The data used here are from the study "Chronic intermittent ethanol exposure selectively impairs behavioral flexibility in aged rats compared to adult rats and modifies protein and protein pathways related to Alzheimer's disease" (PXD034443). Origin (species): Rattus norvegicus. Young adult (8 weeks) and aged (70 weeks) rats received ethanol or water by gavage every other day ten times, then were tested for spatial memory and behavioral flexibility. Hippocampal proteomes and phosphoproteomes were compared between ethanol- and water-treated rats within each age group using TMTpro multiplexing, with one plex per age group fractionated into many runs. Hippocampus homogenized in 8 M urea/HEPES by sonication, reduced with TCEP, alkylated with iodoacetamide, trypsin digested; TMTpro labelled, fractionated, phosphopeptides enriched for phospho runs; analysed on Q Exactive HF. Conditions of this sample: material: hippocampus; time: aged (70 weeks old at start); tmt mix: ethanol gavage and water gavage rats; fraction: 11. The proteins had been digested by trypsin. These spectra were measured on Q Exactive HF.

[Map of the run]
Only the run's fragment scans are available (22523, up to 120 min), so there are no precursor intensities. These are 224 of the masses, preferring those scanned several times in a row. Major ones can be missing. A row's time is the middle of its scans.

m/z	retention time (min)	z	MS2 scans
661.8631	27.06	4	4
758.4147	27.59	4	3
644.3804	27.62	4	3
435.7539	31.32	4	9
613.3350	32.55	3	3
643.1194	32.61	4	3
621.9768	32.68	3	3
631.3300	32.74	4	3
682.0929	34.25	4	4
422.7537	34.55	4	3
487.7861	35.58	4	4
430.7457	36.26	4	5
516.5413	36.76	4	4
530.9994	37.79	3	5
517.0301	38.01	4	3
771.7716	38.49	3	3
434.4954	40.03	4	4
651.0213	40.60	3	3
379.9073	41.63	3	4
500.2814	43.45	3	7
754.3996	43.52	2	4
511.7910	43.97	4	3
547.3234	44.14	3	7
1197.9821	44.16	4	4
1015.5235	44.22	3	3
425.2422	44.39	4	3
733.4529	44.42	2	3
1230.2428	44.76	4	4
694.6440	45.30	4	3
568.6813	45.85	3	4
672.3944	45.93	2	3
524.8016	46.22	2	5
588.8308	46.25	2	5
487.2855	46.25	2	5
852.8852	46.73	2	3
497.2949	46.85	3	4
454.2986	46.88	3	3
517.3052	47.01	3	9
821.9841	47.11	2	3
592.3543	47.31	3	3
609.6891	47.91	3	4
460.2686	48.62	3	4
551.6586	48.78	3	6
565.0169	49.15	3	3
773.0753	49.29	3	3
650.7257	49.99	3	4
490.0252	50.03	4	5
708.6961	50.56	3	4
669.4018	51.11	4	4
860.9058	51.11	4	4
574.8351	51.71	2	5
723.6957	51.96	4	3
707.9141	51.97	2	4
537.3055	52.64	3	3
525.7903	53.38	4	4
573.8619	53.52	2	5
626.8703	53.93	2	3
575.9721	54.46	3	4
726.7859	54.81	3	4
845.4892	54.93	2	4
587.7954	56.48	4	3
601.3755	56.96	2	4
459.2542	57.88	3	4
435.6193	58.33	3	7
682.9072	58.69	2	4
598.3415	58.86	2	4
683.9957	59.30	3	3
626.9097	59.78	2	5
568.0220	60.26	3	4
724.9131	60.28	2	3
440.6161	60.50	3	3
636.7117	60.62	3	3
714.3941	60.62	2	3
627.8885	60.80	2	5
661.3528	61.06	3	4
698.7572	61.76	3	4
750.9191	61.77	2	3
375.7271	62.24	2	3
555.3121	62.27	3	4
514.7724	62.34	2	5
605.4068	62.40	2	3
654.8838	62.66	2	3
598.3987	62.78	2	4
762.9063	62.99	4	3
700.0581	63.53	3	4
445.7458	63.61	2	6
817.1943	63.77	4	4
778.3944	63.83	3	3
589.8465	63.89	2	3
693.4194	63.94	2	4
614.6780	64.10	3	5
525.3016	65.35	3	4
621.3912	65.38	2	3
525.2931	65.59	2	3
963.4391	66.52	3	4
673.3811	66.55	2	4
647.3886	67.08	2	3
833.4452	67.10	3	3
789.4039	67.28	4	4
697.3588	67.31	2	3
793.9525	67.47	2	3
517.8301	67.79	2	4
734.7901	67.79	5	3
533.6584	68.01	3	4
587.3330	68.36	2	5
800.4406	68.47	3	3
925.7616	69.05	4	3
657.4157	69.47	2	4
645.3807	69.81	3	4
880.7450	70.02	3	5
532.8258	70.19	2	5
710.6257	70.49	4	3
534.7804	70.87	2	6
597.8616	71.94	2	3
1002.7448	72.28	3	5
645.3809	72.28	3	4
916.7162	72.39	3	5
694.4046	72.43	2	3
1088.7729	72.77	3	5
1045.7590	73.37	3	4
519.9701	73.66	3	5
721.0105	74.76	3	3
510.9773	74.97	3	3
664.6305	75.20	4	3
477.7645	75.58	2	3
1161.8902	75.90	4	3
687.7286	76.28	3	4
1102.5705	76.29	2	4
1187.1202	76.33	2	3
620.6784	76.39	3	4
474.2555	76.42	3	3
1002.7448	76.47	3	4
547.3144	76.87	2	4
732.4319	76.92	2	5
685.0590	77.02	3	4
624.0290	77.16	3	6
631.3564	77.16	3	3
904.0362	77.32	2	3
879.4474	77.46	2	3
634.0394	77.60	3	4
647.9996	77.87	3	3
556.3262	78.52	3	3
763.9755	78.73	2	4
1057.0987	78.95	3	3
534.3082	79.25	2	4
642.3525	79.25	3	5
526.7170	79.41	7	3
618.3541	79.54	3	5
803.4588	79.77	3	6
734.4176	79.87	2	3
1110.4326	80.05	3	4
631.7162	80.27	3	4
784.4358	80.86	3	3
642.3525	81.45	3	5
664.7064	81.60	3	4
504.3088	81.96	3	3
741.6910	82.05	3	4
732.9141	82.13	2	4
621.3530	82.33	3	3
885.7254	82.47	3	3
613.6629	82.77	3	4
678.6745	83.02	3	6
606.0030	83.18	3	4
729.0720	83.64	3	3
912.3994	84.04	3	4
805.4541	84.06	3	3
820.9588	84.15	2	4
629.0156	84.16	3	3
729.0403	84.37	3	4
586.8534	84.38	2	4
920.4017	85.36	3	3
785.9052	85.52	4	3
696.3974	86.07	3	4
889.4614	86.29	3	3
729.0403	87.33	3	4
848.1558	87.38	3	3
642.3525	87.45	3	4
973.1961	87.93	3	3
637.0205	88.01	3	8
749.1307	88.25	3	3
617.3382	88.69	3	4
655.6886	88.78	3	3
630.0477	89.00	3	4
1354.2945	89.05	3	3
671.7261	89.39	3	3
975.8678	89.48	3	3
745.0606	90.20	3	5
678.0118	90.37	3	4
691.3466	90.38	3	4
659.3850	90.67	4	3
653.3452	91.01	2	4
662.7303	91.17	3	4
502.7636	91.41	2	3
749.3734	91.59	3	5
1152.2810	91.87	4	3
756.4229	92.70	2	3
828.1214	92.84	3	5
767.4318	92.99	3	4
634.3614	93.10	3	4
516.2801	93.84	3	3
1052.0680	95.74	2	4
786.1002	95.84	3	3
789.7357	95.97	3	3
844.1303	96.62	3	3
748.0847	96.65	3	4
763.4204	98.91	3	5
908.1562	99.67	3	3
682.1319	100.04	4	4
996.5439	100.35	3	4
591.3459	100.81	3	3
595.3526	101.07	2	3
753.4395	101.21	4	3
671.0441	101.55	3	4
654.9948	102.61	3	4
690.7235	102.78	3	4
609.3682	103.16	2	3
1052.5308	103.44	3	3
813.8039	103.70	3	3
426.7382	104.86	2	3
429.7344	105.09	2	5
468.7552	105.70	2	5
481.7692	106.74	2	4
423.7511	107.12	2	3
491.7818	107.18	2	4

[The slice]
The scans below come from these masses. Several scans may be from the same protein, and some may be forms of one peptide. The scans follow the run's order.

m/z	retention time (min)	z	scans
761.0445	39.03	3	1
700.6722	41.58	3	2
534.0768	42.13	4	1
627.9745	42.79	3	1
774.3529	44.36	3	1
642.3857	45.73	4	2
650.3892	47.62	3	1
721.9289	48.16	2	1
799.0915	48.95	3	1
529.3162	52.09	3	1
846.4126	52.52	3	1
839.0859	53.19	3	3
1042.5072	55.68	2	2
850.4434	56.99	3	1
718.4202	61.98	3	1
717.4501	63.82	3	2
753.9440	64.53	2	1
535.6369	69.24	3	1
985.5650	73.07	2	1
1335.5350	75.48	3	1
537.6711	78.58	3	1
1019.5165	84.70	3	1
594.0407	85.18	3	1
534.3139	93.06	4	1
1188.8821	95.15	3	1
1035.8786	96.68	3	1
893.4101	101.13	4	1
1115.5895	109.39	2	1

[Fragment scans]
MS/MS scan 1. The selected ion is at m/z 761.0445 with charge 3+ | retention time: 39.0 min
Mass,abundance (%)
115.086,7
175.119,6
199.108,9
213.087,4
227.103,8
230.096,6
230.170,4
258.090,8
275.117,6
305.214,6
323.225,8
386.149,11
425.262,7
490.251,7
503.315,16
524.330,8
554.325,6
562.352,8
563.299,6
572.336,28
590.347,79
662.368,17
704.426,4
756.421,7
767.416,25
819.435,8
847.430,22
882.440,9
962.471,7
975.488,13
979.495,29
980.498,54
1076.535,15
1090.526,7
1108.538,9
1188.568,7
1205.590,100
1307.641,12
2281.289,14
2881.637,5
Possible sequences:
1. (+304.21)-PTSPC(+57.02)QTPEPDNEVHIR (confidence 99%)
Source protein: Ubiquitin carboxyl-terminal hydrolase (Usp20, A6JU13)
Fragment ions: 175.119 y1 | 425.262 y3 | 524.330 y4 | 767.416 y6 | 882.440 y7 | 979.495 y8 | 490.251 y8++ | 1108.538 y9 | 1205.590 y10 | 503.315 b2 | 590.347 b3 | 847.430 b5 | 975.488 b6 | 1076.535 b7 | 962.471 y8-NH3 | 1090.526 y9-H2O | 1188.568 y10-NH3 | 572.336 b3-H2O | 562.352 a3 | 819.435 a5 | 199.108 int. TP | 213.087 int. PD | 227.103 int. PE | 230.096 int. PC(+57.02)-CO | 258.090 int. PC(+57.02) | 386.149 int. PC(+57.02)Q | 305.214 tag ion

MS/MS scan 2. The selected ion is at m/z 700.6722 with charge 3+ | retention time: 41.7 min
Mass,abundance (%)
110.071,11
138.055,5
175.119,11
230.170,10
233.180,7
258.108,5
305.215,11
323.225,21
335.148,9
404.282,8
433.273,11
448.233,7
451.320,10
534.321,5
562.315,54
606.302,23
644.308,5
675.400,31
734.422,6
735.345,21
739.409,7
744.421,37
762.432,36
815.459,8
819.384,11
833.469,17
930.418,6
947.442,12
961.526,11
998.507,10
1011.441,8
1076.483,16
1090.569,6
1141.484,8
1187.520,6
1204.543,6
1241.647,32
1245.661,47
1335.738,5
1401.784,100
Possible sequences:
1. (+304.21)-GAELSAQEQM(+15.99)EGTLC(+57.02)R (confidence 99%)
Source protein: Spectrin beta chain, non-erythrocytic 2 (Sptbn2, Q9QWN8)
Fragment ions: 175.119 y1 | 335.148 y2 | 448.233 y3 | 606.302 y5 | 735.345 y6 | 433.273 b2 | 562.315 b3 | 675.400 b4 | 762.432 b5 | 833.469 b6 | 961.526 b7 | 1090.569 b8 | 744.421 b5-H2O | 815.459 b6-H2O | 534.321 a3 | 258.108 int. QE | 305.215 tag ion

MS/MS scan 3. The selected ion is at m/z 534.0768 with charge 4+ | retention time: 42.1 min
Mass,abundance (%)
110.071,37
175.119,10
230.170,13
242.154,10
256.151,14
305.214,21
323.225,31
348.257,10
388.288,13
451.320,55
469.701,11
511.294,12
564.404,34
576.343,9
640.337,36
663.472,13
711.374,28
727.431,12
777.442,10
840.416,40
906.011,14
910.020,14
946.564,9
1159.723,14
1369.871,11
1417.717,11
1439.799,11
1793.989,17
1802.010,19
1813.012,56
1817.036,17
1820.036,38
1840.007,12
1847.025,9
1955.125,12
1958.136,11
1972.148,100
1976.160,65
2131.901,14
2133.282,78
Possible sequences:
1. (+304.21)-RDSTPIK(+304.21)FEK(+304.21) (confidence 90%)
Source protein: Protocadherin Fat 3 (Fat3, Q8R508)
Fragment ions: 451.320 y1 | 727.431 y3 | 1369.871 y6 | 576.343 b2 | 2133.282 parent | 305.214 tag ion

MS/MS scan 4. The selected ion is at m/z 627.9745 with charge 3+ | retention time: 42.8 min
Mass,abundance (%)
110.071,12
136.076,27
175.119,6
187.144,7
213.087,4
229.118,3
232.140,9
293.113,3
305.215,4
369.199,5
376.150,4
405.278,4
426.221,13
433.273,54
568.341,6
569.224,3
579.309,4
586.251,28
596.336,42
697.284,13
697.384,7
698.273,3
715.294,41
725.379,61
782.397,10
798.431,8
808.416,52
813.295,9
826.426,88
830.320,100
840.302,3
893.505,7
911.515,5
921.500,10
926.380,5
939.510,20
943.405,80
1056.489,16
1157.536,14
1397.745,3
Possible sequences:
1. (+304.21)-QYETIIDEC(+57.02)GHGR (confidence 99%)
Source protein: Synaptic vesicle glycoprotein 2B (Sv2b, Q63564)
Fragment ions: 175.119 y1 | 232.140 y2 | 369.199 y3 | 426.221 y4 | 586.251 y5 | 715.294 y6 | 830.320 y7 | 943.405 y8 | 1056.489 y9 | 1157.536 y10 | 433.273 b1 | 596.336 b2 | 725.379 b3 | 826.426 b4 | 939.510 b5 | 569.224 y5-NH3 | 697.284 y6-H2O | 698.273 y6-NH3 | 813.295 y7-NH3 | 926.380 y8-NH3 | 579.309 b2-NH3 | 808.416 b4-H2O | 921.500 b5-H2O | 405.278 a1 | 568.341 a2 | 697.384 a3 | 798.431 a4 | 911.515 a5 | 229.118 int. ID | 293.113 int. YE | 110.071 Imm-H | 136.076 Imm-Y | 305.215 tag ion

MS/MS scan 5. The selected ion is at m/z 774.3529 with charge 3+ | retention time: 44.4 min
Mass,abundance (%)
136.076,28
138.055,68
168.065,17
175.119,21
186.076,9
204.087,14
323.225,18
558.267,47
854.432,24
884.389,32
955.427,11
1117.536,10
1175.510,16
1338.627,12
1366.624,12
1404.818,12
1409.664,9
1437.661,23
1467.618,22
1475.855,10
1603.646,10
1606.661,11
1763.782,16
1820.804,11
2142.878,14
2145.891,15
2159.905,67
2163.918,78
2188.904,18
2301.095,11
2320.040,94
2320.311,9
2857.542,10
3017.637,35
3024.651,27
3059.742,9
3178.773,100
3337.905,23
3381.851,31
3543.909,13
Possible sequences:
1. (+304.21)-YRDN(+0.98)YEGYAPNDGYYR (confidence 90%)
Source protein: Synaptic vesicle glycoprotein 2B (Sv2b, Q63564)
Fragment ions: 175.119 y1 | 558.267 y4 | 884.389 y7 | 955.427 y8 | 1175.510 y10 | 1467.618 y12 | 854.432 b4 | 1366.624 b8 | 1437.661 b9 | 1763.782 b12 | 1820.804 b13 | 1338.627 a8 | 1409.664 a9 | 136.076 Imm-Y

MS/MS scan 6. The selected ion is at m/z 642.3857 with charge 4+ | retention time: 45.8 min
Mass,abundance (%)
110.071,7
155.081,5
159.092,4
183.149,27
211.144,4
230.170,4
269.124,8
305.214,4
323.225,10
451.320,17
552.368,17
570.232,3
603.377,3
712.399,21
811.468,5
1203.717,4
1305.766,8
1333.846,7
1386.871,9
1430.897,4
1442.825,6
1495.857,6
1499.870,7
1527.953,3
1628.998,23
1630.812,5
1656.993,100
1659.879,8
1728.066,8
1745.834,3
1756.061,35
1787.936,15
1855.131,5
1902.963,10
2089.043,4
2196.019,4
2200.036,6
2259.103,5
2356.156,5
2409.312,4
Possible sequences:
1. (+304.21)-K(+304.21)RPLETPPEVVC(+57.02)TK(+304.21) (confidence 99%)
Source protein: NOVA alternative splicing regulator 2 (Nova2, F1M4H5)
Fragment ions: 451.320 y1 | 552.368 y2 | 712.399 y3 | 811.468 y4 | 1333.846 b6 | 1430.897 b7 | 1527.953 b8 | 1656.993 b9 | 1756.061 b10 | 1855.131 b11 | 1628.998 a9 | 1728.066 a10 | 183.149 int. PL-CO | 211.144 int. PL | 305.214 tag ion

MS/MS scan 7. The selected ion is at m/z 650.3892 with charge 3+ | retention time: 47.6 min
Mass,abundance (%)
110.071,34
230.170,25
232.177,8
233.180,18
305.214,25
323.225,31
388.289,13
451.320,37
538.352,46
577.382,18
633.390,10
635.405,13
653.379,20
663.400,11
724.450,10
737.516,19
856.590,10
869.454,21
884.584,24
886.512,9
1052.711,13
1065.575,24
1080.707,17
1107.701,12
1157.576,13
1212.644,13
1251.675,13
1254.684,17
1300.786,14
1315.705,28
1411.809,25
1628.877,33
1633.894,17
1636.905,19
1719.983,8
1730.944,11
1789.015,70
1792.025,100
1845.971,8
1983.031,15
Possible sequences:
1. (+304.21)-K(+304.21)FPVSEN(+0.98)SK(+304.21) (confidence 99%)
Source protein: Nicotinamide phosphoribosyltransferase (Nampt, Q80Z29)
Fragment ions: 451.320 y1 | 538.352 y2 | 653.379 y3 | 869.454 y5 | 1065.575 y7 | 1212.644 y8 | 737.516 b1 | 884.584 b2 | 1080.707 b4 | 1411.809 b7 | 856.590 a2 | 1052.711 a4 | 305.214 tag ion

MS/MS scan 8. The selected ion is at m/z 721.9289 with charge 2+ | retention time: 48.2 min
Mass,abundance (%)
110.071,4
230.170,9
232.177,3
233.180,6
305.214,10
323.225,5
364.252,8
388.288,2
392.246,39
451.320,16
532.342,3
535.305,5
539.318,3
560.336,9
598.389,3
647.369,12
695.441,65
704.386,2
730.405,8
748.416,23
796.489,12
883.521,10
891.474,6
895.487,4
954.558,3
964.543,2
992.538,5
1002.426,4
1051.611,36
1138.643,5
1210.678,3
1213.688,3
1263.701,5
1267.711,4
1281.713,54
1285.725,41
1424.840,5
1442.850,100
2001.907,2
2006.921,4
Possible sequences:
1. (+304.21)-SPASTPFK(+304.21) (confidence 99%)
Source protein: LIM and calponin homology domains 1 (Limch1, A0A8I5XVC5)
Fragment ions: 451.320 y1 | 598.389 y2 | 695.441 y3 | 796.489 y4 | 883.521 y5 | 954.558 y6 | 1051.611 y7 | 392.246 b1 | 560.336 b3 | 647.369 b4 | 748.416 b5 | 992.538 b7 | 730.405 b5-H2O | 364.252 a1 | 532.342 a3 | 964.543 a7 | 1442.850 parent | 305.214 tag ion

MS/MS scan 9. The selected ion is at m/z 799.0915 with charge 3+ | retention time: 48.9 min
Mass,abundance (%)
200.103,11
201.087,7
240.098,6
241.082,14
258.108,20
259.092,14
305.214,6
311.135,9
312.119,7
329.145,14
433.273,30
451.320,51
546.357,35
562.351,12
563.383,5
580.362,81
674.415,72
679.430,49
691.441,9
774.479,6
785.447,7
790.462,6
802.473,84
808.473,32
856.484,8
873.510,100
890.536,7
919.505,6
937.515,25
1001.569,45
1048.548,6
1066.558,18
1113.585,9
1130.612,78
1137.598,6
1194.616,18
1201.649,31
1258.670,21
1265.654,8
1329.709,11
Possible sequences:
1. (+304.21)-QLQQAQEAGAEEEVEK(+304.21) (confidence 99%)
Source protein: Flap endonuclease 1 (Fen1, Q5XIP6)
Fragment ions: 451.320 y1 | 580.362 y2 | 679.430 y3 | 808.473 y4 | 937.515 y5 | 1066.558 y6 | 1137.598 y7 | 1194.616 y8 | 1265.654 y9 | 433.273 b1 | 546.357 b2 | 674.415 b3 | 802.473 b4 | 873.510 b5 | 1001.569 b6 | 1130.612 b7 | 1201.649 b8 | 1258.670 b9 | 1329.709 b10 | 562.351 y2-H2O | 790.462 y4-H2O | 919.505 y5-H2O | 1048.548 y6-H2O | 785.447 b4-NH3 | 856.484 b5-NH3 | 1113.585 b7-NH3 | 774.479 a4 | 200.103 int. QA | 201.087 int. EA | 240.098 int. QE-H2O | 241.082 int. EE-H2O | 258.108 int. QE | 259.092 int. EE | 311.135 int. AQE-H2O | 329.145 int. AQE | 305.214 tag ion

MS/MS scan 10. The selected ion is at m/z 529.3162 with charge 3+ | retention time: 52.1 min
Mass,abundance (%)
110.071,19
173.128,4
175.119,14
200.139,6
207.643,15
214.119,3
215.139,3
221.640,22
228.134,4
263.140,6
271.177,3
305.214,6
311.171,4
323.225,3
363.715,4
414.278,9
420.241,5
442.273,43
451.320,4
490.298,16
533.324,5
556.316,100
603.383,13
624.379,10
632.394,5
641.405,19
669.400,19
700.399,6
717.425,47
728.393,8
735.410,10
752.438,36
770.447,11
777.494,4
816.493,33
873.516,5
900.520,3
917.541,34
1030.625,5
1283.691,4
Possible sequences:
1. (+304.21)-HNLTVNLTTLR (confidence 99%)
Source protein: Ubiquitin carboxyl-terminal hydrolase (Usp20, A6JU13)
Fragment ions: 175.119 y1 | 490.298 y4 | 603.383 y5 | 717.425 y6 | 816.493 y7 | 917.541 y8 | 1030.625 y9 | 442.273 b1 | 221.640 b1++ | 556.316 b2 | 669.400 b3 | 770.447 b4 | 271.177 y2-NH3 | 700.399 y6-NH3 | 900.520 y8-NH3 | 752.438 b4-H2O | 414.278 a1 | 641.405 a3 | 200.139 int. NL-CO | 214.119 int. VN | 215.139 int. LT | 228.134 int. NL | 110.071 Imm-H | 305.214 tag ion

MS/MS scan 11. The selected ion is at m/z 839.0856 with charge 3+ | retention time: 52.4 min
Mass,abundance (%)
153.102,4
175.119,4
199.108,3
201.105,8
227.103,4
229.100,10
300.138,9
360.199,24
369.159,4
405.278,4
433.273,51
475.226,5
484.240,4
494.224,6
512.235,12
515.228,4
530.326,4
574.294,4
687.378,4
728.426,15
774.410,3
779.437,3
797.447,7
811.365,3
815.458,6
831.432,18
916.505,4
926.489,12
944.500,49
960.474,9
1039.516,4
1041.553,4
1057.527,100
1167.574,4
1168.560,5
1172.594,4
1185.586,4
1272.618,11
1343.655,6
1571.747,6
Possible sequences:
1. (+304.21)-QPPTSEPMASQPEGSLVDGQR (confidence 99%)
Source protein: Spectrin beta chain, non-erythrocytic 2 (Sptbn2, Q9QWN8)
Fragment ions: 175.119 y1 | 360.199 y3 | 475.226 y4 | 574.294 y5 | 687.378 y6 | 774.410 y7 | 831.432 y8 | 960.474 y9 | 1057.527 y10 | 1185.586 y11 | 1272.618 y12 | 1343.655 y13 | 1571.747 y15 | 433.273 b1 | 530.326 b2 | 728.426 b4 | 815.458 b5 | 944.500 b6 | 1041.553 b7 | 1172.594 b8 | 1039.516 y10-H2O | 1167.574 y11-H2O | 1168.560 y11-NH3 | 797.447 b5-H2O | 926.489 b6-H2O | 405.278 a1 | 916.505 a6 | 199.108 int. PT | 201.105 int. PM-CO | 227.103 int. EP | 229.100 int. PM | 300.138 int. PMA | 484.240 int. PEGSL | 512.235 int. PPTSE | 515.228 int. PMASQ

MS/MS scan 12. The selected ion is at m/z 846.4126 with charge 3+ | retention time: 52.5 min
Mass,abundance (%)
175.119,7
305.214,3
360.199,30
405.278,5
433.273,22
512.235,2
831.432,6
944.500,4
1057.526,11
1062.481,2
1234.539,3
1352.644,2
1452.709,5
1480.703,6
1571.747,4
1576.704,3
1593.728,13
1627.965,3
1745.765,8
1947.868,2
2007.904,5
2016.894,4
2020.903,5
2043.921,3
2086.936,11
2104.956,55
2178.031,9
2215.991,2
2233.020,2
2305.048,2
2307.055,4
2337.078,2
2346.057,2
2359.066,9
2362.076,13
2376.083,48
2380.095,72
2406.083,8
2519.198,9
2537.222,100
Possible sequences:
1. (+304.21)-QPPTSEPMASQPEGSLVDGQR, carrying a sodium ion in place of a proton (+21.982 Da) at an undetermined site (confidence 40%)
Source protein: Spectrin beta chain, non-erythrocytic 2 (Sptbn2, Q9QWN8), if the peptide is right
Fragment ions: 175.119 y1 | 360.199 y3 | 831.432 y8 | 1057.526 y10 | 1571.747 y15 | 2007.904 y19 | 2104.956 y20 | 433.273 b1 | 1352.644 b10 | 1480.703 b11 | 2178.031 b18 | 2086.936 y20-H2O | 405.278 a1 | 1452.709 a11 | 2537.222 parent | 305.214 tag ion

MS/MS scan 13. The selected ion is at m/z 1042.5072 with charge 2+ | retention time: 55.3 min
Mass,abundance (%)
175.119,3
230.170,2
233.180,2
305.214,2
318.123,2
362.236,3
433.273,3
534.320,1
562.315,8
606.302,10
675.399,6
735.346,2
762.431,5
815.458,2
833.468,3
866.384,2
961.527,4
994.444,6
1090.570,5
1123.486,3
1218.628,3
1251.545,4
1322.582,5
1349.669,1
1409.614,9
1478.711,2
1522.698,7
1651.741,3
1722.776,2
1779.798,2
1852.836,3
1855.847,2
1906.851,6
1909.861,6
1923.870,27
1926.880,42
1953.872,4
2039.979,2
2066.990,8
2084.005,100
Relative to scan 2, this peptide measures about 15.99 Da lighter. Shared peaks include that scan's b4, b5, b6, b7, b8, y1, y5 and y6.
Possible sequences:
1. (+304.21)-GAELSAQEQMEGTLC(+57.02)R (confidence 99%)
Source protein: Spectrin beta chain, non-erythrocytic 2 (Sptbn2, Q9QWN8)
Fragment ions: 175.119 y1 | 606.302 y5 | 735.346 y6 | 866.384 y7 | 994.444 y8 | 1123.486 y9 | 1251.545 y10 | 1322.582 y11 | 1409.614 y12 | 1522.698 y13 | 1651.741 y14 | 1722.776 y15 | 362.236 b1 | 433.273 b2 | 562.315 b3 | 675.399 b4 | 762.431 b5 | 833.468 b6 | 961.527 b7 | 1090.570 b8 | 1218.628 b9 | 1349.669 b10 | 1478.711 b11 | 318.123 y2-NH3 | 815.458 b6-H2O | 534.320 a3 | 2084.005 parent | 305.214 tag ion

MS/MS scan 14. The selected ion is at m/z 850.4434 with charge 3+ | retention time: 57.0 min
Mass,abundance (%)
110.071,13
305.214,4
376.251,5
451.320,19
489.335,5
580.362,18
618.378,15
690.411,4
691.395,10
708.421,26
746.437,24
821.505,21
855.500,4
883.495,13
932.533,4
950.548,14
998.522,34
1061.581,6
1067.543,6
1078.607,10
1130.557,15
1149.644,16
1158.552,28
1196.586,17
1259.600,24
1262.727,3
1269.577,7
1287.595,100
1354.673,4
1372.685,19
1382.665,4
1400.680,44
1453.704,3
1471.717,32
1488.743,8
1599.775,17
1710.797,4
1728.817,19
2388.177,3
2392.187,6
Possible sequences:
1. (+304.21)-ALEQHDC(+57.02)EIAQEIQEK(+304.21) (confidence 99%)
Source protein: Coiled-coil domain-containing protein 50 (Ccdc50, Q810U0)
Fragment ions: 451.320 y1 | 580.362 y2 | 708.421 y3 | 821.505 y4 | 950.548 y5 | 1078.607 y6 | 1149.644 y7 | 1262.727 y8 | 376.251 b1 | 489.335 b2 | 618.378 b3 | 746.437 b4 | 883.495 b5 | 998.522 b6 | 1158.552 b7 | 1287.595 b8 | 1400.680 b9 | 1471.717 b10 | 1599.775 b11 | 1728.817 b12 | 690.411 y3-H2O | 691.395 y3-NH3 | 932.533 y5-H2O | 1061.581 y6-NH3 | 1269.577 b8-H2O | 1382.665 b9-H2O | 1453.704 b10-H2O | 1710.797 b12-H2O | 855.500 a5 | 1130.557 a7 | 1259.600 a8 | 1372.685 a9 | 110.071 Imm-H | 305.214 tag ion

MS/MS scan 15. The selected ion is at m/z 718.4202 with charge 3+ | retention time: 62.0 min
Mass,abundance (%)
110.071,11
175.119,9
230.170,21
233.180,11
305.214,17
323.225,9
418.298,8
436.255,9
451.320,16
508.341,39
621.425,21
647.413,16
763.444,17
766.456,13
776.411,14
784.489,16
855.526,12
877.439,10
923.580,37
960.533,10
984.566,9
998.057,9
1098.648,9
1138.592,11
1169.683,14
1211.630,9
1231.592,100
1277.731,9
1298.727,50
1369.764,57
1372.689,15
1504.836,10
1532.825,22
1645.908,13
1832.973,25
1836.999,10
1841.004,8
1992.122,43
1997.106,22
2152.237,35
Possible sequences:
1. (+304.21)-MK(+304.21)ETAEAYLGK(+304.21) (confidence 99%)
Source protein: Endoplasmic reticulum chaperone BiP (Hspa5, P06761)
Fragment ions: 451.320 y1 | 508.341 y2 | 621.425 y3 | 784.489 y4 | 855.526 y5 | 984.566 y6 | 436.255 b1 | 1098.648 b4 | 1169.683 b5 | 1298.727 b6 | 1369.764 b7 | 1532.825 b8 | 1645.908 b9 | 1504.836 a8 | 305.214 tag ion
Probable second peptide in the scan: (+304.21)-K(+304.21)ADPQEAINC(+57.02)LMR (3+), giving 175.119 y1 | 877.439 y7 | 923.580 b3 | 1231.592 y10 | 1277.731 b6

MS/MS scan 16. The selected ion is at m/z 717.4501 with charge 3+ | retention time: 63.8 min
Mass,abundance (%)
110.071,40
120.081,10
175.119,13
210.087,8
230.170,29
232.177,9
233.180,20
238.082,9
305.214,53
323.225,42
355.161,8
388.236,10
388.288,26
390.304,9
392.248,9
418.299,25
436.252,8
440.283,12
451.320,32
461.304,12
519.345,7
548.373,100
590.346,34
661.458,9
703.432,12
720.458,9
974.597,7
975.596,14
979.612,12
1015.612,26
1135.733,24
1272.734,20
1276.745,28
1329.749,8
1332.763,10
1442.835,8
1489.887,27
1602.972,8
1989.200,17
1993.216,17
Possible sequences:
1. (+304.21)-IGDLK(+304.21)PAGEIPK(+304.21) (confidence 99%)
Source protein: DENN domain containing 6A (Dennd6a, D4A544)
Fragment ions: 451.320 y1 | 548.373 y2 | 661.458 y3 | 1015.612 y7 | 418.299 b1 | 590.346 b3 | 703.432 b4 | 1135.733 b5 | 1489.887 b9 | 1602.972 b10 | 390.304 a1 | 355.161 int. PAGE | 305.214 tag ion

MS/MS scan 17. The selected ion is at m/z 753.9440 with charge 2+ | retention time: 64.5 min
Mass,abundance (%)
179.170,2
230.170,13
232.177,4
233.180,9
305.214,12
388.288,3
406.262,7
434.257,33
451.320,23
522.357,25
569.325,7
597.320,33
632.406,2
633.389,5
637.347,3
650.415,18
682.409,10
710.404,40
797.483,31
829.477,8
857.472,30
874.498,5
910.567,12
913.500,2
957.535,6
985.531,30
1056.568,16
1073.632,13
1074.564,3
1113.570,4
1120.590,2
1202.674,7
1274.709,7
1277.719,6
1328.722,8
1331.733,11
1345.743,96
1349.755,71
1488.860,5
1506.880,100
Possible sequences:
1. (+304.21)-EYLFQAK(+304.21) (confidence 99%)
Source protein: Spectrin beta chain, non-erythrocytic 2 (Sptbn2, Q9QWN8)
Fragment ions: 451.320 y1 | 522.357 y2 | 650.415 y3 | 797.483 y4 | 910.567 y5 | 1073.632 y6 | 434.257 b1 | 597.320 b2 | 710.404 b3 | 857.472 b4 | 985.531 b5 | 1056.568 b6 | 632.406 y3-H2O | 633.389 y3-NH3 | 406.262 a1 | 569.325 a2 | 682.409 a3 | 829.477 a4 | 957.535 a5 | 1506.880 parent | 305.214 tag ion

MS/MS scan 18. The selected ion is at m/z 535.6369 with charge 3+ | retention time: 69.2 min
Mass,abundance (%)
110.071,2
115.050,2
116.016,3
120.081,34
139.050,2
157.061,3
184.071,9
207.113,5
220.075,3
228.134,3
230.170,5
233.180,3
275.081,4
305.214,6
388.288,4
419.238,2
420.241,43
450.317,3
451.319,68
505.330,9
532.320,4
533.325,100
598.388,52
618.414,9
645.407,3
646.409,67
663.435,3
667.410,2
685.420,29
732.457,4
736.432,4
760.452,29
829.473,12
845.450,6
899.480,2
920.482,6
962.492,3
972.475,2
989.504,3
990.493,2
Possible sequences:
1. (+304.21)-DLLNC(+57.02)SFK(+304.21) (confidence 99%)
Source protein: Nicotinamide phosphoribosyltransferase (Nampt, Q80Z29)
Fragment ions: 451.319 y1 | 598.388 y2 | 685.420 y3 | 845.450 y4 | 420.241 b1 | 533.325 b2 | 646.409 b3 | 760.452 b4 | 920.482 b5 | 667.410 y3-H2O | 989.504 b6-H2O | 990.493 b6-NH3 | 505.330 a2 | 618.414 a3 | 732.457 a4 | 228.134 int. LN | 275.081 int. NC(+57.02) | 120.081 Imm-F | 305.214 tag ion

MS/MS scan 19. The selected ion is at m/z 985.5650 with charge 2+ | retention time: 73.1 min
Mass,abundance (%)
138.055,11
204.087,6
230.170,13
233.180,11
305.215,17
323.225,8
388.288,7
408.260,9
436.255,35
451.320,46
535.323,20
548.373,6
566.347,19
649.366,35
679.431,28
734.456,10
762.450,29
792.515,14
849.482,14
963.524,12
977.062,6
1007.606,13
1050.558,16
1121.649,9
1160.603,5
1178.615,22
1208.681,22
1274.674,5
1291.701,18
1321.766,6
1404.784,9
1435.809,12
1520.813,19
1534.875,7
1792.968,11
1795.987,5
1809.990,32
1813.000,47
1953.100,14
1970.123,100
Possible sequences:
1. (+304.21)-MVNISNSQILDK(+304.21) (confidence 99%)
Source protein: Ubiquitin-associated protein 2 (Ubap2, A0A0G2JYI7)
Fragment ions: 451.320 y1 | 566.347 y2 | 679.431 y3 | 792.515 y4 | 1007.606 y6 | 1121.649 y7 | 1208.681 y8 | 1321.766 y9 | 1435.809 y10 | 1534.875 y11 | 436.255 b1 | 535.323 b2 | 649.366 b3 | 762.450 b4 | 849.482 b5 | 963.524 b6 | 1050.558 b7 | 1178.615 b8 | 1291.701 b9 | 1404.784 b10 | 1160.603 b8-H2O | 1274.674 b9-NH3 | 408.260 a1 | 734.456 a4 | 1970.123 parent | 305.215 tag ion

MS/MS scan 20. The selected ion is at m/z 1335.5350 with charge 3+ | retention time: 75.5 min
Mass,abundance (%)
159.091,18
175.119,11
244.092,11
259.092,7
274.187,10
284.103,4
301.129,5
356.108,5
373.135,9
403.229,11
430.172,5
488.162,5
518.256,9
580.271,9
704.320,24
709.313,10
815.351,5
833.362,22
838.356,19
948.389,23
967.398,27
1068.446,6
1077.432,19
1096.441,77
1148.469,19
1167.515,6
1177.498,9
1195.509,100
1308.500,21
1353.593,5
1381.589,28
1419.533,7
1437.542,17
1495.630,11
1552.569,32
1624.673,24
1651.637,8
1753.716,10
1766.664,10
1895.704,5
Possible sequences:
1. (+304.21)-C(+57.02)DEEEEVWNEEINEEDVDEC(+57.02)AEDEGEDEVR (confidence 99%)
Source protein: Ermin (Ermn, Q5RJL0)
Fragment ions: 175.119 y1 | 274.187 y2 | 403.229 y3 | 518.256 y4 | 704.320 y6 | 833.362 y7 | 948.389 y8 | 1077.432 y9 | 1148.469 y10 | 1308.500 y11 | 1437.542 y12 | 1552.569 y13 | 1651.637 y14 | 1766.664 y15 | 1895.704 y16 | 580.271 b2 | 709.313 b3 | 838.356 b4 | 967.398 b5 | 1096.441 b6 | 1195.509 b7 | 1381.589 b8 | 1495.630 b9 | 1624.673 b10 | 1753.716 b11 | 815.351 y7-H2O | 1419.533 y12-H2O | 1177.498 b7-H2O | 1068.446 a6 | 1167.515 a7 | 1353.593 a8 | 244.092 int. NE | 259.092 int. EE | 301.129 int. WN | 373.135 int. NEE | 430.172 int. WNE | 488.162 int. NEED | 159.091 Imm-W

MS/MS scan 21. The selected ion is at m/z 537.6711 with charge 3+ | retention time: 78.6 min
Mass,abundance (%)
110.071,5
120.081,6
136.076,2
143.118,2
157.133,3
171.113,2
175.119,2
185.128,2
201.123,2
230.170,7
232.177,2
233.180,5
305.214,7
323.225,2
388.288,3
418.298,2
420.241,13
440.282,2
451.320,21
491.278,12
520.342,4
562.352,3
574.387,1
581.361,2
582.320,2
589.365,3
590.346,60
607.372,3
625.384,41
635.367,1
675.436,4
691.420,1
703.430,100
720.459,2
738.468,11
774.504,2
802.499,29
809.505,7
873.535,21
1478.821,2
Possible sequences:
1. (+304.21)-SPTLGLSLSK(+304.21) (confidence 40%)
2. (+304.21)-SPTLGLLSSK(+304.21) (confidence 20%)
The order of two neighbouring residues is in doubt.
Source protein: DNA-directed RNA polymerase subunit (Polr3h_predicted, A6HT31), if the peptide is right
Fragment ions for the first candidate: 451.320 y1 | 738.468 y4 | 590.346 b3 | 703.430 b4 | 873.535 b6 | 520.342 y2-H2O | 720.459 y4-H2O | 562.352 a3 | 675.436 a4 | 143.118 int. LG-CO | 171.113 int. LG | 201.123 int. LS | 305.214 tag ion

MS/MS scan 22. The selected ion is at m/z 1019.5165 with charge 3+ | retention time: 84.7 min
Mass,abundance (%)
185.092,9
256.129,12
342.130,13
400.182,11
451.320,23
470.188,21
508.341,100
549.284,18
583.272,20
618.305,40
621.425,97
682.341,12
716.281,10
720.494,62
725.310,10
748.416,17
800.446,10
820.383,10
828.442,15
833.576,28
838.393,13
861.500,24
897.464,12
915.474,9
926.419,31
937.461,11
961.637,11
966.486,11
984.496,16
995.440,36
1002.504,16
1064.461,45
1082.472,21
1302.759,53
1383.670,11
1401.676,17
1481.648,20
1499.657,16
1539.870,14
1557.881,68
Possible sequences:
1. (+304.21)-EDS(+79.97)PLSSPSSQPGTPDEQLVLGK(+304.21) (confidence 99%)
Source protein: Ermin (Ermn, Q5RJL0)
Fragment ions: 451.320 y1 | 508.341 y2 | 621.425 y3 | 720.494 y4 | 833.576 y5 | 961.637 y6 | 1302.759 y9 | 1557.881 y12 | 549.284 b2 | 716.281 b3 | 926.419 b5 | 1499.657 b11 | 1539.870 y12-H2O | 618.305 b3-H3PO4 | 828.442 b5-H3PO4 | 915.474 b6-H3PO4 | 995.440 b6-H2O | 1002.504 b7-H3PO4 | 1082.472 b7-H2O | 1401.676 b11-H3PO4 | 1481.648 b11-H2O | 185.092 int. SP | 256.129 int. PGT | 342.130 int. PDE | 400.182 int. PSSQ | 470.188 int. PDEQ | 583.272 int. PDEQL | 682.341 int. PDEQLV

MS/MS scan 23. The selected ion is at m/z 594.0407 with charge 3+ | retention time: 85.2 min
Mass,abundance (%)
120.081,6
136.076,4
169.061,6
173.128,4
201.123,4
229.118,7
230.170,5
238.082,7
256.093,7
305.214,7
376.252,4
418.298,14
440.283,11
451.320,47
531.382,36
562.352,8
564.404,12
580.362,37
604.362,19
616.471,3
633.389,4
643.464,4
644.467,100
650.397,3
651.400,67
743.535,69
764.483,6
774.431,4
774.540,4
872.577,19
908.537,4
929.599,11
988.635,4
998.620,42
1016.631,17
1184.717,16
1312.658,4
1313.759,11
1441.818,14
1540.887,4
Possible sequences:
1. (+304.21)-LLLVEGSIAEK(+304.21) (confidence 99%)
Source protein: Secreted frizzled-related protein 3 (Frzb, A6HMM9)
Fragment ions: 451.320 y1 | 580.362 y2 | 651.400 y3 | 764.483 y4 | 908.537 y6 | 418.298 b1 | 531.382 b2 | 644.467 b3 | 743.535 b4 | 872.577 b5 | 929.599 b6 | 1016.631 b7 | 562.352 y2-H2O | 633.389 y3-H2O | 998.620 b7-H2O | 616.471 a3 | 988.635 a7 | 173.128 int. SI-CO | 201.123 int. SI | 229.118 int. VE | 305.214 tag ion

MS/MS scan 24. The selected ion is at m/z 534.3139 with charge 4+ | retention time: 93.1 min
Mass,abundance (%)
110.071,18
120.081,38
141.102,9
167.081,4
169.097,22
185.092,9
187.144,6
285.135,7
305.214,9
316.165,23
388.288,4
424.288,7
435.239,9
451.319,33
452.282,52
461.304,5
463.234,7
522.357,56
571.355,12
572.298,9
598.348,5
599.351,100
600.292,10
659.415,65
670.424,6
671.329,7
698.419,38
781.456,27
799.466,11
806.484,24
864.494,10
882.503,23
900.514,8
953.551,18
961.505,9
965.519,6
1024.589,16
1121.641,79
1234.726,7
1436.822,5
Possible sequences:
1. (+304.21)-FFVTTLPAFFHAK(+304.21) (confidence 99%)
Source protein: Thioredoxin-related transmembrane protein 4 (Tmx4, G3V912)
Fragment ions: 451.319 y1 | 522.357 y2 | 659.415 y3 | 806.484 y4 | 953.551 y5 | 1024.589 y6 | 1121.641 y7 | 1234.726 y8 | 1436.822 y10 | 452.282 b1 | 599.351 b2 | 698.419 b3 | 799.466 b4 | 900.514 b5 | 781.456 b4-H2O | 882.503 b5-H2O | 424.288 a1 | 571.355 a2 | 670.424 a3 | 141.102 int. PA-CO | 169.097 int. PA | 285.135 int. FH | 316.165 int. PAF | 463.234 int. PAFF | 600.292 int. PAFFH | 671.329 int. PAFFHA | 110.071 Imm-H | 120.081 Imm-F | 305.214 tag ion

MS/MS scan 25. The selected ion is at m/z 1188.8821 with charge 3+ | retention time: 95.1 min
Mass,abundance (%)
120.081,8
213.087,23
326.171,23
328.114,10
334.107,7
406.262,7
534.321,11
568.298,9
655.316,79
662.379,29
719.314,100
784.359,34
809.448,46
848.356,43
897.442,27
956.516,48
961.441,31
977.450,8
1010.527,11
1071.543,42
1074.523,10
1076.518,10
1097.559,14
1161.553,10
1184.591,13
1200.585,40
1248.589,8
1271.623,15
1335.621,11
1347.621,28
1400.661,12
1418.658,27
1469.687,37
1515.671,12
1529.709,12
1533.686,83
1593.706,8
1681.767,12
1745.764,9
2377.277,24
Possible sequences:
1. (+304.21)-TQQFFDEM(+15.99)ADPDLLEESSSLLEPNEM(+15.99)GR (confidence 99%)
Source protein: V-type proton ATPase 116 kDa subunit a 1 (Atp6v0a1, P25286)
Fragment ions: 719.314 y6 | 848.356 y7 | 961.441 y8 | 1074.523 y9 | 1161.553 y10 | 1248.589 y11 | 1335.621 y12 | 1593.706 y14 | 406.262 b1 | 534.321 b2 | 662.379 b3 | 809.448 b4 | 956.516 b5 | 1071.543 b6 | 1200.585 b7 | 1347.621 b8 | 1418.658 b9 | 1533.686 b10 | 1745.764 b12 | 655.316 y6-CH4SO | 784.359 y7-CH4SO | 897.442 y8-CH4SO | 1010.527 y9-CH4SO | 1097.559 y10-CH4SO | 1184.591 y11-CH4SO | 1271.623 y12-CH4SO | 1400.661 y13-CH4SO | 1529.709 y14-CH4SO | 1469.687 b10-CH4SO | 1515.671 b10-H2O | 1681.767 b12-CH4SO | 213.087 int. DP | 326.171 int. PDL | 328.114 int. DPD | 334.107 int. M(+15.99)AD | 568.298 int. PDLLE | 120.081 Imm-F

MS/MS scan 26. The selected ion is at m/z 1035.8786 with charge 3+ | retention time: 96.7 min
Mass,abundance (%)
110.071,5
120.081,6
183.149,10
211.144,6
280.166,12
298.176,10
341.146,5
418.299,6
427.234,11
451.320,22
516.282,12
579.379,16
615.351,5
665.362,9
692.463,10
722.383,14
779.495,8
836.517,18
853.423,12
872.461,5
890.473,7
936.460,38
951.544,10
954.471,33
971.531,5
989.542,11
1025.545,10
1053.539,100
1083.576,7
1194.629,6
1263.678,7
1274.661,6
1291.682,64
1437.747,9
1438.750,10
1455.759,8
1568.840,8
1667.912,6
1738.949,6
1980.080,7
Possible sequences:
1. (+304.21)-GVGM(+15.99)GMTVPISFAVFPNEDGSLQK(+304.21) (confidence 99%)
Source protein: Heme-binding protein 1 (Hebp1, A0A9K3Y6Z3)
Fragment ions: 451.320 y1 | 579.379 y2 | 692.463 y3 | 779.495 y4 | 836.517 y5 | 951.544 y6 | 1194.629 y8 | 1291.682 y9 | 1438.750 y10 | 665.362 b4 | 722.383 b5 | 853.423 b6 | 954.471 b7 | 1053.539 b8 | 1263.678 b10 | 1274.661 y9-NH3 | 890.473 b7-CH4SO | 936.460 b7-H2O | 989.542 b8-CH4SO | 1025.545 a8 | 183.149 int. PI-CO | 211.144 int. PI | 280.166 int. TVP-H2O | 298.176 int. TVP | 341.146 int. PNE | 516.282 int. PISFA | 615.351 int. PISFAV | 120.081 Imm-F

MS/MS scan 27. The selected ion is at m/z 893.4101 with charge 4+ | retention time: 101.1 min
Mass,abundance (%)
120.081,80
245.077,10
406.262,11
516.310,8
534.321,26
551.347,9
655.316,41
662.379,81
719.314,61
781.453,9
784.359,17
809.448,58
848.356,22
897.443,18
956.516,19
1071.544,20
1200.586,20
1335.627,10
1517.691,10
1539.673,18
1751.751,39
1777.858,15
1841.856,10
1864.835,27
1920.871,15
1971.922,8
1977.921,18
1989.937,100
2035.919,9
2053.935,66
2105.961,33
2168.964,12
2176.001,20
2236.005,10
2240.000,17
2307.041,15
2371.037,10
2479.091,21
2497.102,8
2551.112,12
Possible sequences: not identified

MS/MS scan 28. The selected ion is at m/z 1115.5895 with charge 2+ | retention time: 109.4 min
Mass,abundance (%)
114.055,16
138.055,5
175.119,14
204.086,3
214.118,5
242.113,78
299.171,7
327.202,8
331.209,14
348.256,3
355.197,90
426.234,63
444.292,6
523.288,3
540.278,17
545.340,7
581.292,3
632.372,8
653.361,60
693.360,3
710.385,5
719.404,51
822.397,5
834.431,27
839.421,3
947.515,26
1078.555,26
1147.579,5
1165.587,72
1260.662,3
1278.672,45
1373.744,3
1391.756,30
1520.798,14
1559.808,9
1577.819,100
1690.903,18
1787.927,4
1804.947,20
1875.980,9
Possible sequences:
1. (+42.01)-AQLANIGELLSMLDSSTLGVR (confidence 99%)
Source protein: Hamartin (Tsc1, Q9Z136)
Fragment ions: 175.119 y1 | 331.209 y3 | 444.292 y4 | 545.340 y5 | 632.372 y6 | 719.404 y7 | 834.431 y8 | 947.515 y9 | 1078.555 y10 | 1165.587 y11 | 1278.672 y12 | 1391.756 y13 | 1520.798 y14 | 1577.819 y15 | 1690.903 y16 | 1804.947 y17 | 1875.980 y18 | 114.055 b1 | 242.113 b2 | 355.197 b3 | 426.234 b4 | 540.278 b5 | 653.361 b6 | 710.385 b7 | 839.421 b8 | 1147.579 y11-H2O | 1260.662 y12-H2O | 1373.744 y13-H2O | 1559.808 y15-H2O | 1787.927 y17-NH3 | 693.360 b7-NH3 | 822.397 b8-NH3 | 214.118 a2 | 327.202 a3 | 299.171 int. LAN

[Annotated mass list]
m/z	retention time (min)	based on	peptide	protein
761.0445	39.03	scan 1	(+304.21)-PTSPC(+57.02)QTPEPDNEVHIR	Usp20
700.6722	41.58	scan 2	(+304.21)-GAELSAQEQM(+15.99)EGTLC(+57.02)R	Sptbn2
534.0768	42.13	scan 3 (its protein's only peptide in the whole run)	(+304.21)-RDSTPIK(+304.21)FEK(+304.21)	Fat3 (rests on one peptide)
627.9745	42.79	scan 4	(+304.21)-QYETIIDEC(+57.02)GHGR	Sv2b
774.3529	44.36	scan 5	(+304.21)-YRDN(+0.98)YEGYAPNDGYYR	Sv2b
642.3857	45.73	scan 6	(+304.21)-K(+304.21)RPLETPPEVVC(+57.02)TK(+304.21)	Nova2
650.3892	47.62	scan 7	(+304.21)-K(+304.21)FPVSEN(+0.98)SK(+304.21)	Nampt
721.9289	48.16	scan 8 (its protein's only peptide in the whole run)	(+304.21)-SPASTPFK(+304.21)	Limch1 (rests on one peptide)
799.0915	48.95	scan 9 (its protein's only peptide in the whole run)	(+304.21)-QLQQAQEAGAEEEVEK(+304.21)	Fen1 (rests on one peptide)
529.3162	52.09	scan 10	(+304.21)-HNLTVNLTTLR	Usp20
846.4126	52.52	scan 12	(+304.21)-QPPTSEPMASQPEGSLVDGQR plus a sodium ion in place of a proton (+21.982 Da), site not determined (only a guess)	Sptbn2, if the peptide is right
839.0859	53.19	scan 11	(+304.21)-QPPTSEPMASQPEGSLVDGQR	Sptbn2
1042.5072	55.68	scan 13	(+304.21)-GAELSAQEQMEGTLC(+57.02)R	Sptbn2
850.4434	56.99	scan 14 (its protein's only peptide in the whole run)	(+304.21)-ALEQHDC(+57.02)EIAQEIQEK(+304.21)	Ccdc50 (rests on one peptide)
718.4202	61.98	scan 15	(+304.21)-MK(+304.21)ETAEAYLGK(+304.21)	Hspa5
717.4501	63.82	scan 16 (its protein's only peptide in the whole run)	(+304.21)-IGDLK(+304.21)PAGEIPK(+304.21)	Dennd6a (rests on one peptide)
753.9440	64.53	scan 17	(+304.21)-EYLFQAK(+304.21)	Sptbn2
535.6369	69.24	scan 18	(+304.21)-DLLNC(+57.02)SFK(+304.21)	Nampt
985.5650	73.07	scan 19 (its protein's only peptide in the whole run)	(+304.21)-MVNISNSQILDK(+304.21)	Ubap2 (rests on one peptide)
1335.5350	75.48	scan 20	(+304.21)-C(+57.02)DEEEEVWNEEINEEDVDEC(+57.02)AEDEGEDEVR	Ermn
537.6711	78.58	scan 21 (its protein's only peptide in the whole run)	(+304.21)-SPTLGLSLSK(+304.21) (only a guess)	DNA-directed RNA polymerase subunit (A6HT31), if the peptide is right (rests on one peptide)
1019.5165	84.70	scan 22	(+304.21)-EDS(+79.97)PLSSPSSQPGTPDEQLVLGK(+304.21)	Ermn
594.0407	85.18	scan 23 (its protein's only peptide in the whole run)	(+304.21)-LLLVEGSIAEK(+304.21)	Frzb (rests on one peptide)
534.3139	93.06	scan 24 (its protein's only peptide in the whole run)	(+304.21)-FFVTTLPAFFHAK(+304.21)	Tmx4 (rests on one peptide)
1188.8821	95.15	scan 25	(+304.21)-TQQFFDEM(+15.99)ADPDLLEESSSLLEPNEM(+15.99)GR	Atp6v0a1
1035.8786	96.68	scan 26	(+304.21)-GVGM(+15.99)GMTVPISFAVFPNEDGSLQK(+304.21)	Hebp1
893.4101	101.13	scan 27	not assigned	-
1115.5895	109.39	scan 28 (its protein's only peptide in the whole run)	(+42.01)-AQLANIGELLSMLDSSTLGVR	Tsc1 (rests on one peptide)

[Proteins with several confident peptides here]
- Scans 1 and 10: 2 peptides of Ubiquitin carboxyl-terminal hydrolase (Usp20, A6JU13). These scans cover residues 70-80 and 372-388 of its 915 residues.
- Scans 2, 11, 13 and 17: 3 peptides of Spectrin beta chain, non-erythrocytic 2 (Sptbn2, Q9QWN8). These scans cover residues 2097-2117, 2212-2227 and 2305-2311 of its 2388 residues. Scan 12 may belong here too.
- Scans 4 and 5: 2 peptides of Synaptic vesicle glycoprotein 2B (Sv2b, Q63564). These scans cover residues 6-21 and 94-106 of its 683 residues.
- Scans 7 and 18: 2 peptides of Nicotinamide phosphoribosyltransferase (Nampt, Q80Z29). These scans cover residues 331-339 and 393-400 of its 491 residues.
- Scans 20 and 22: 2 peptides of Ermin (Ermn, Q5RJL0). These scans cover residues 171-200 and 222-244 of its 282 residues.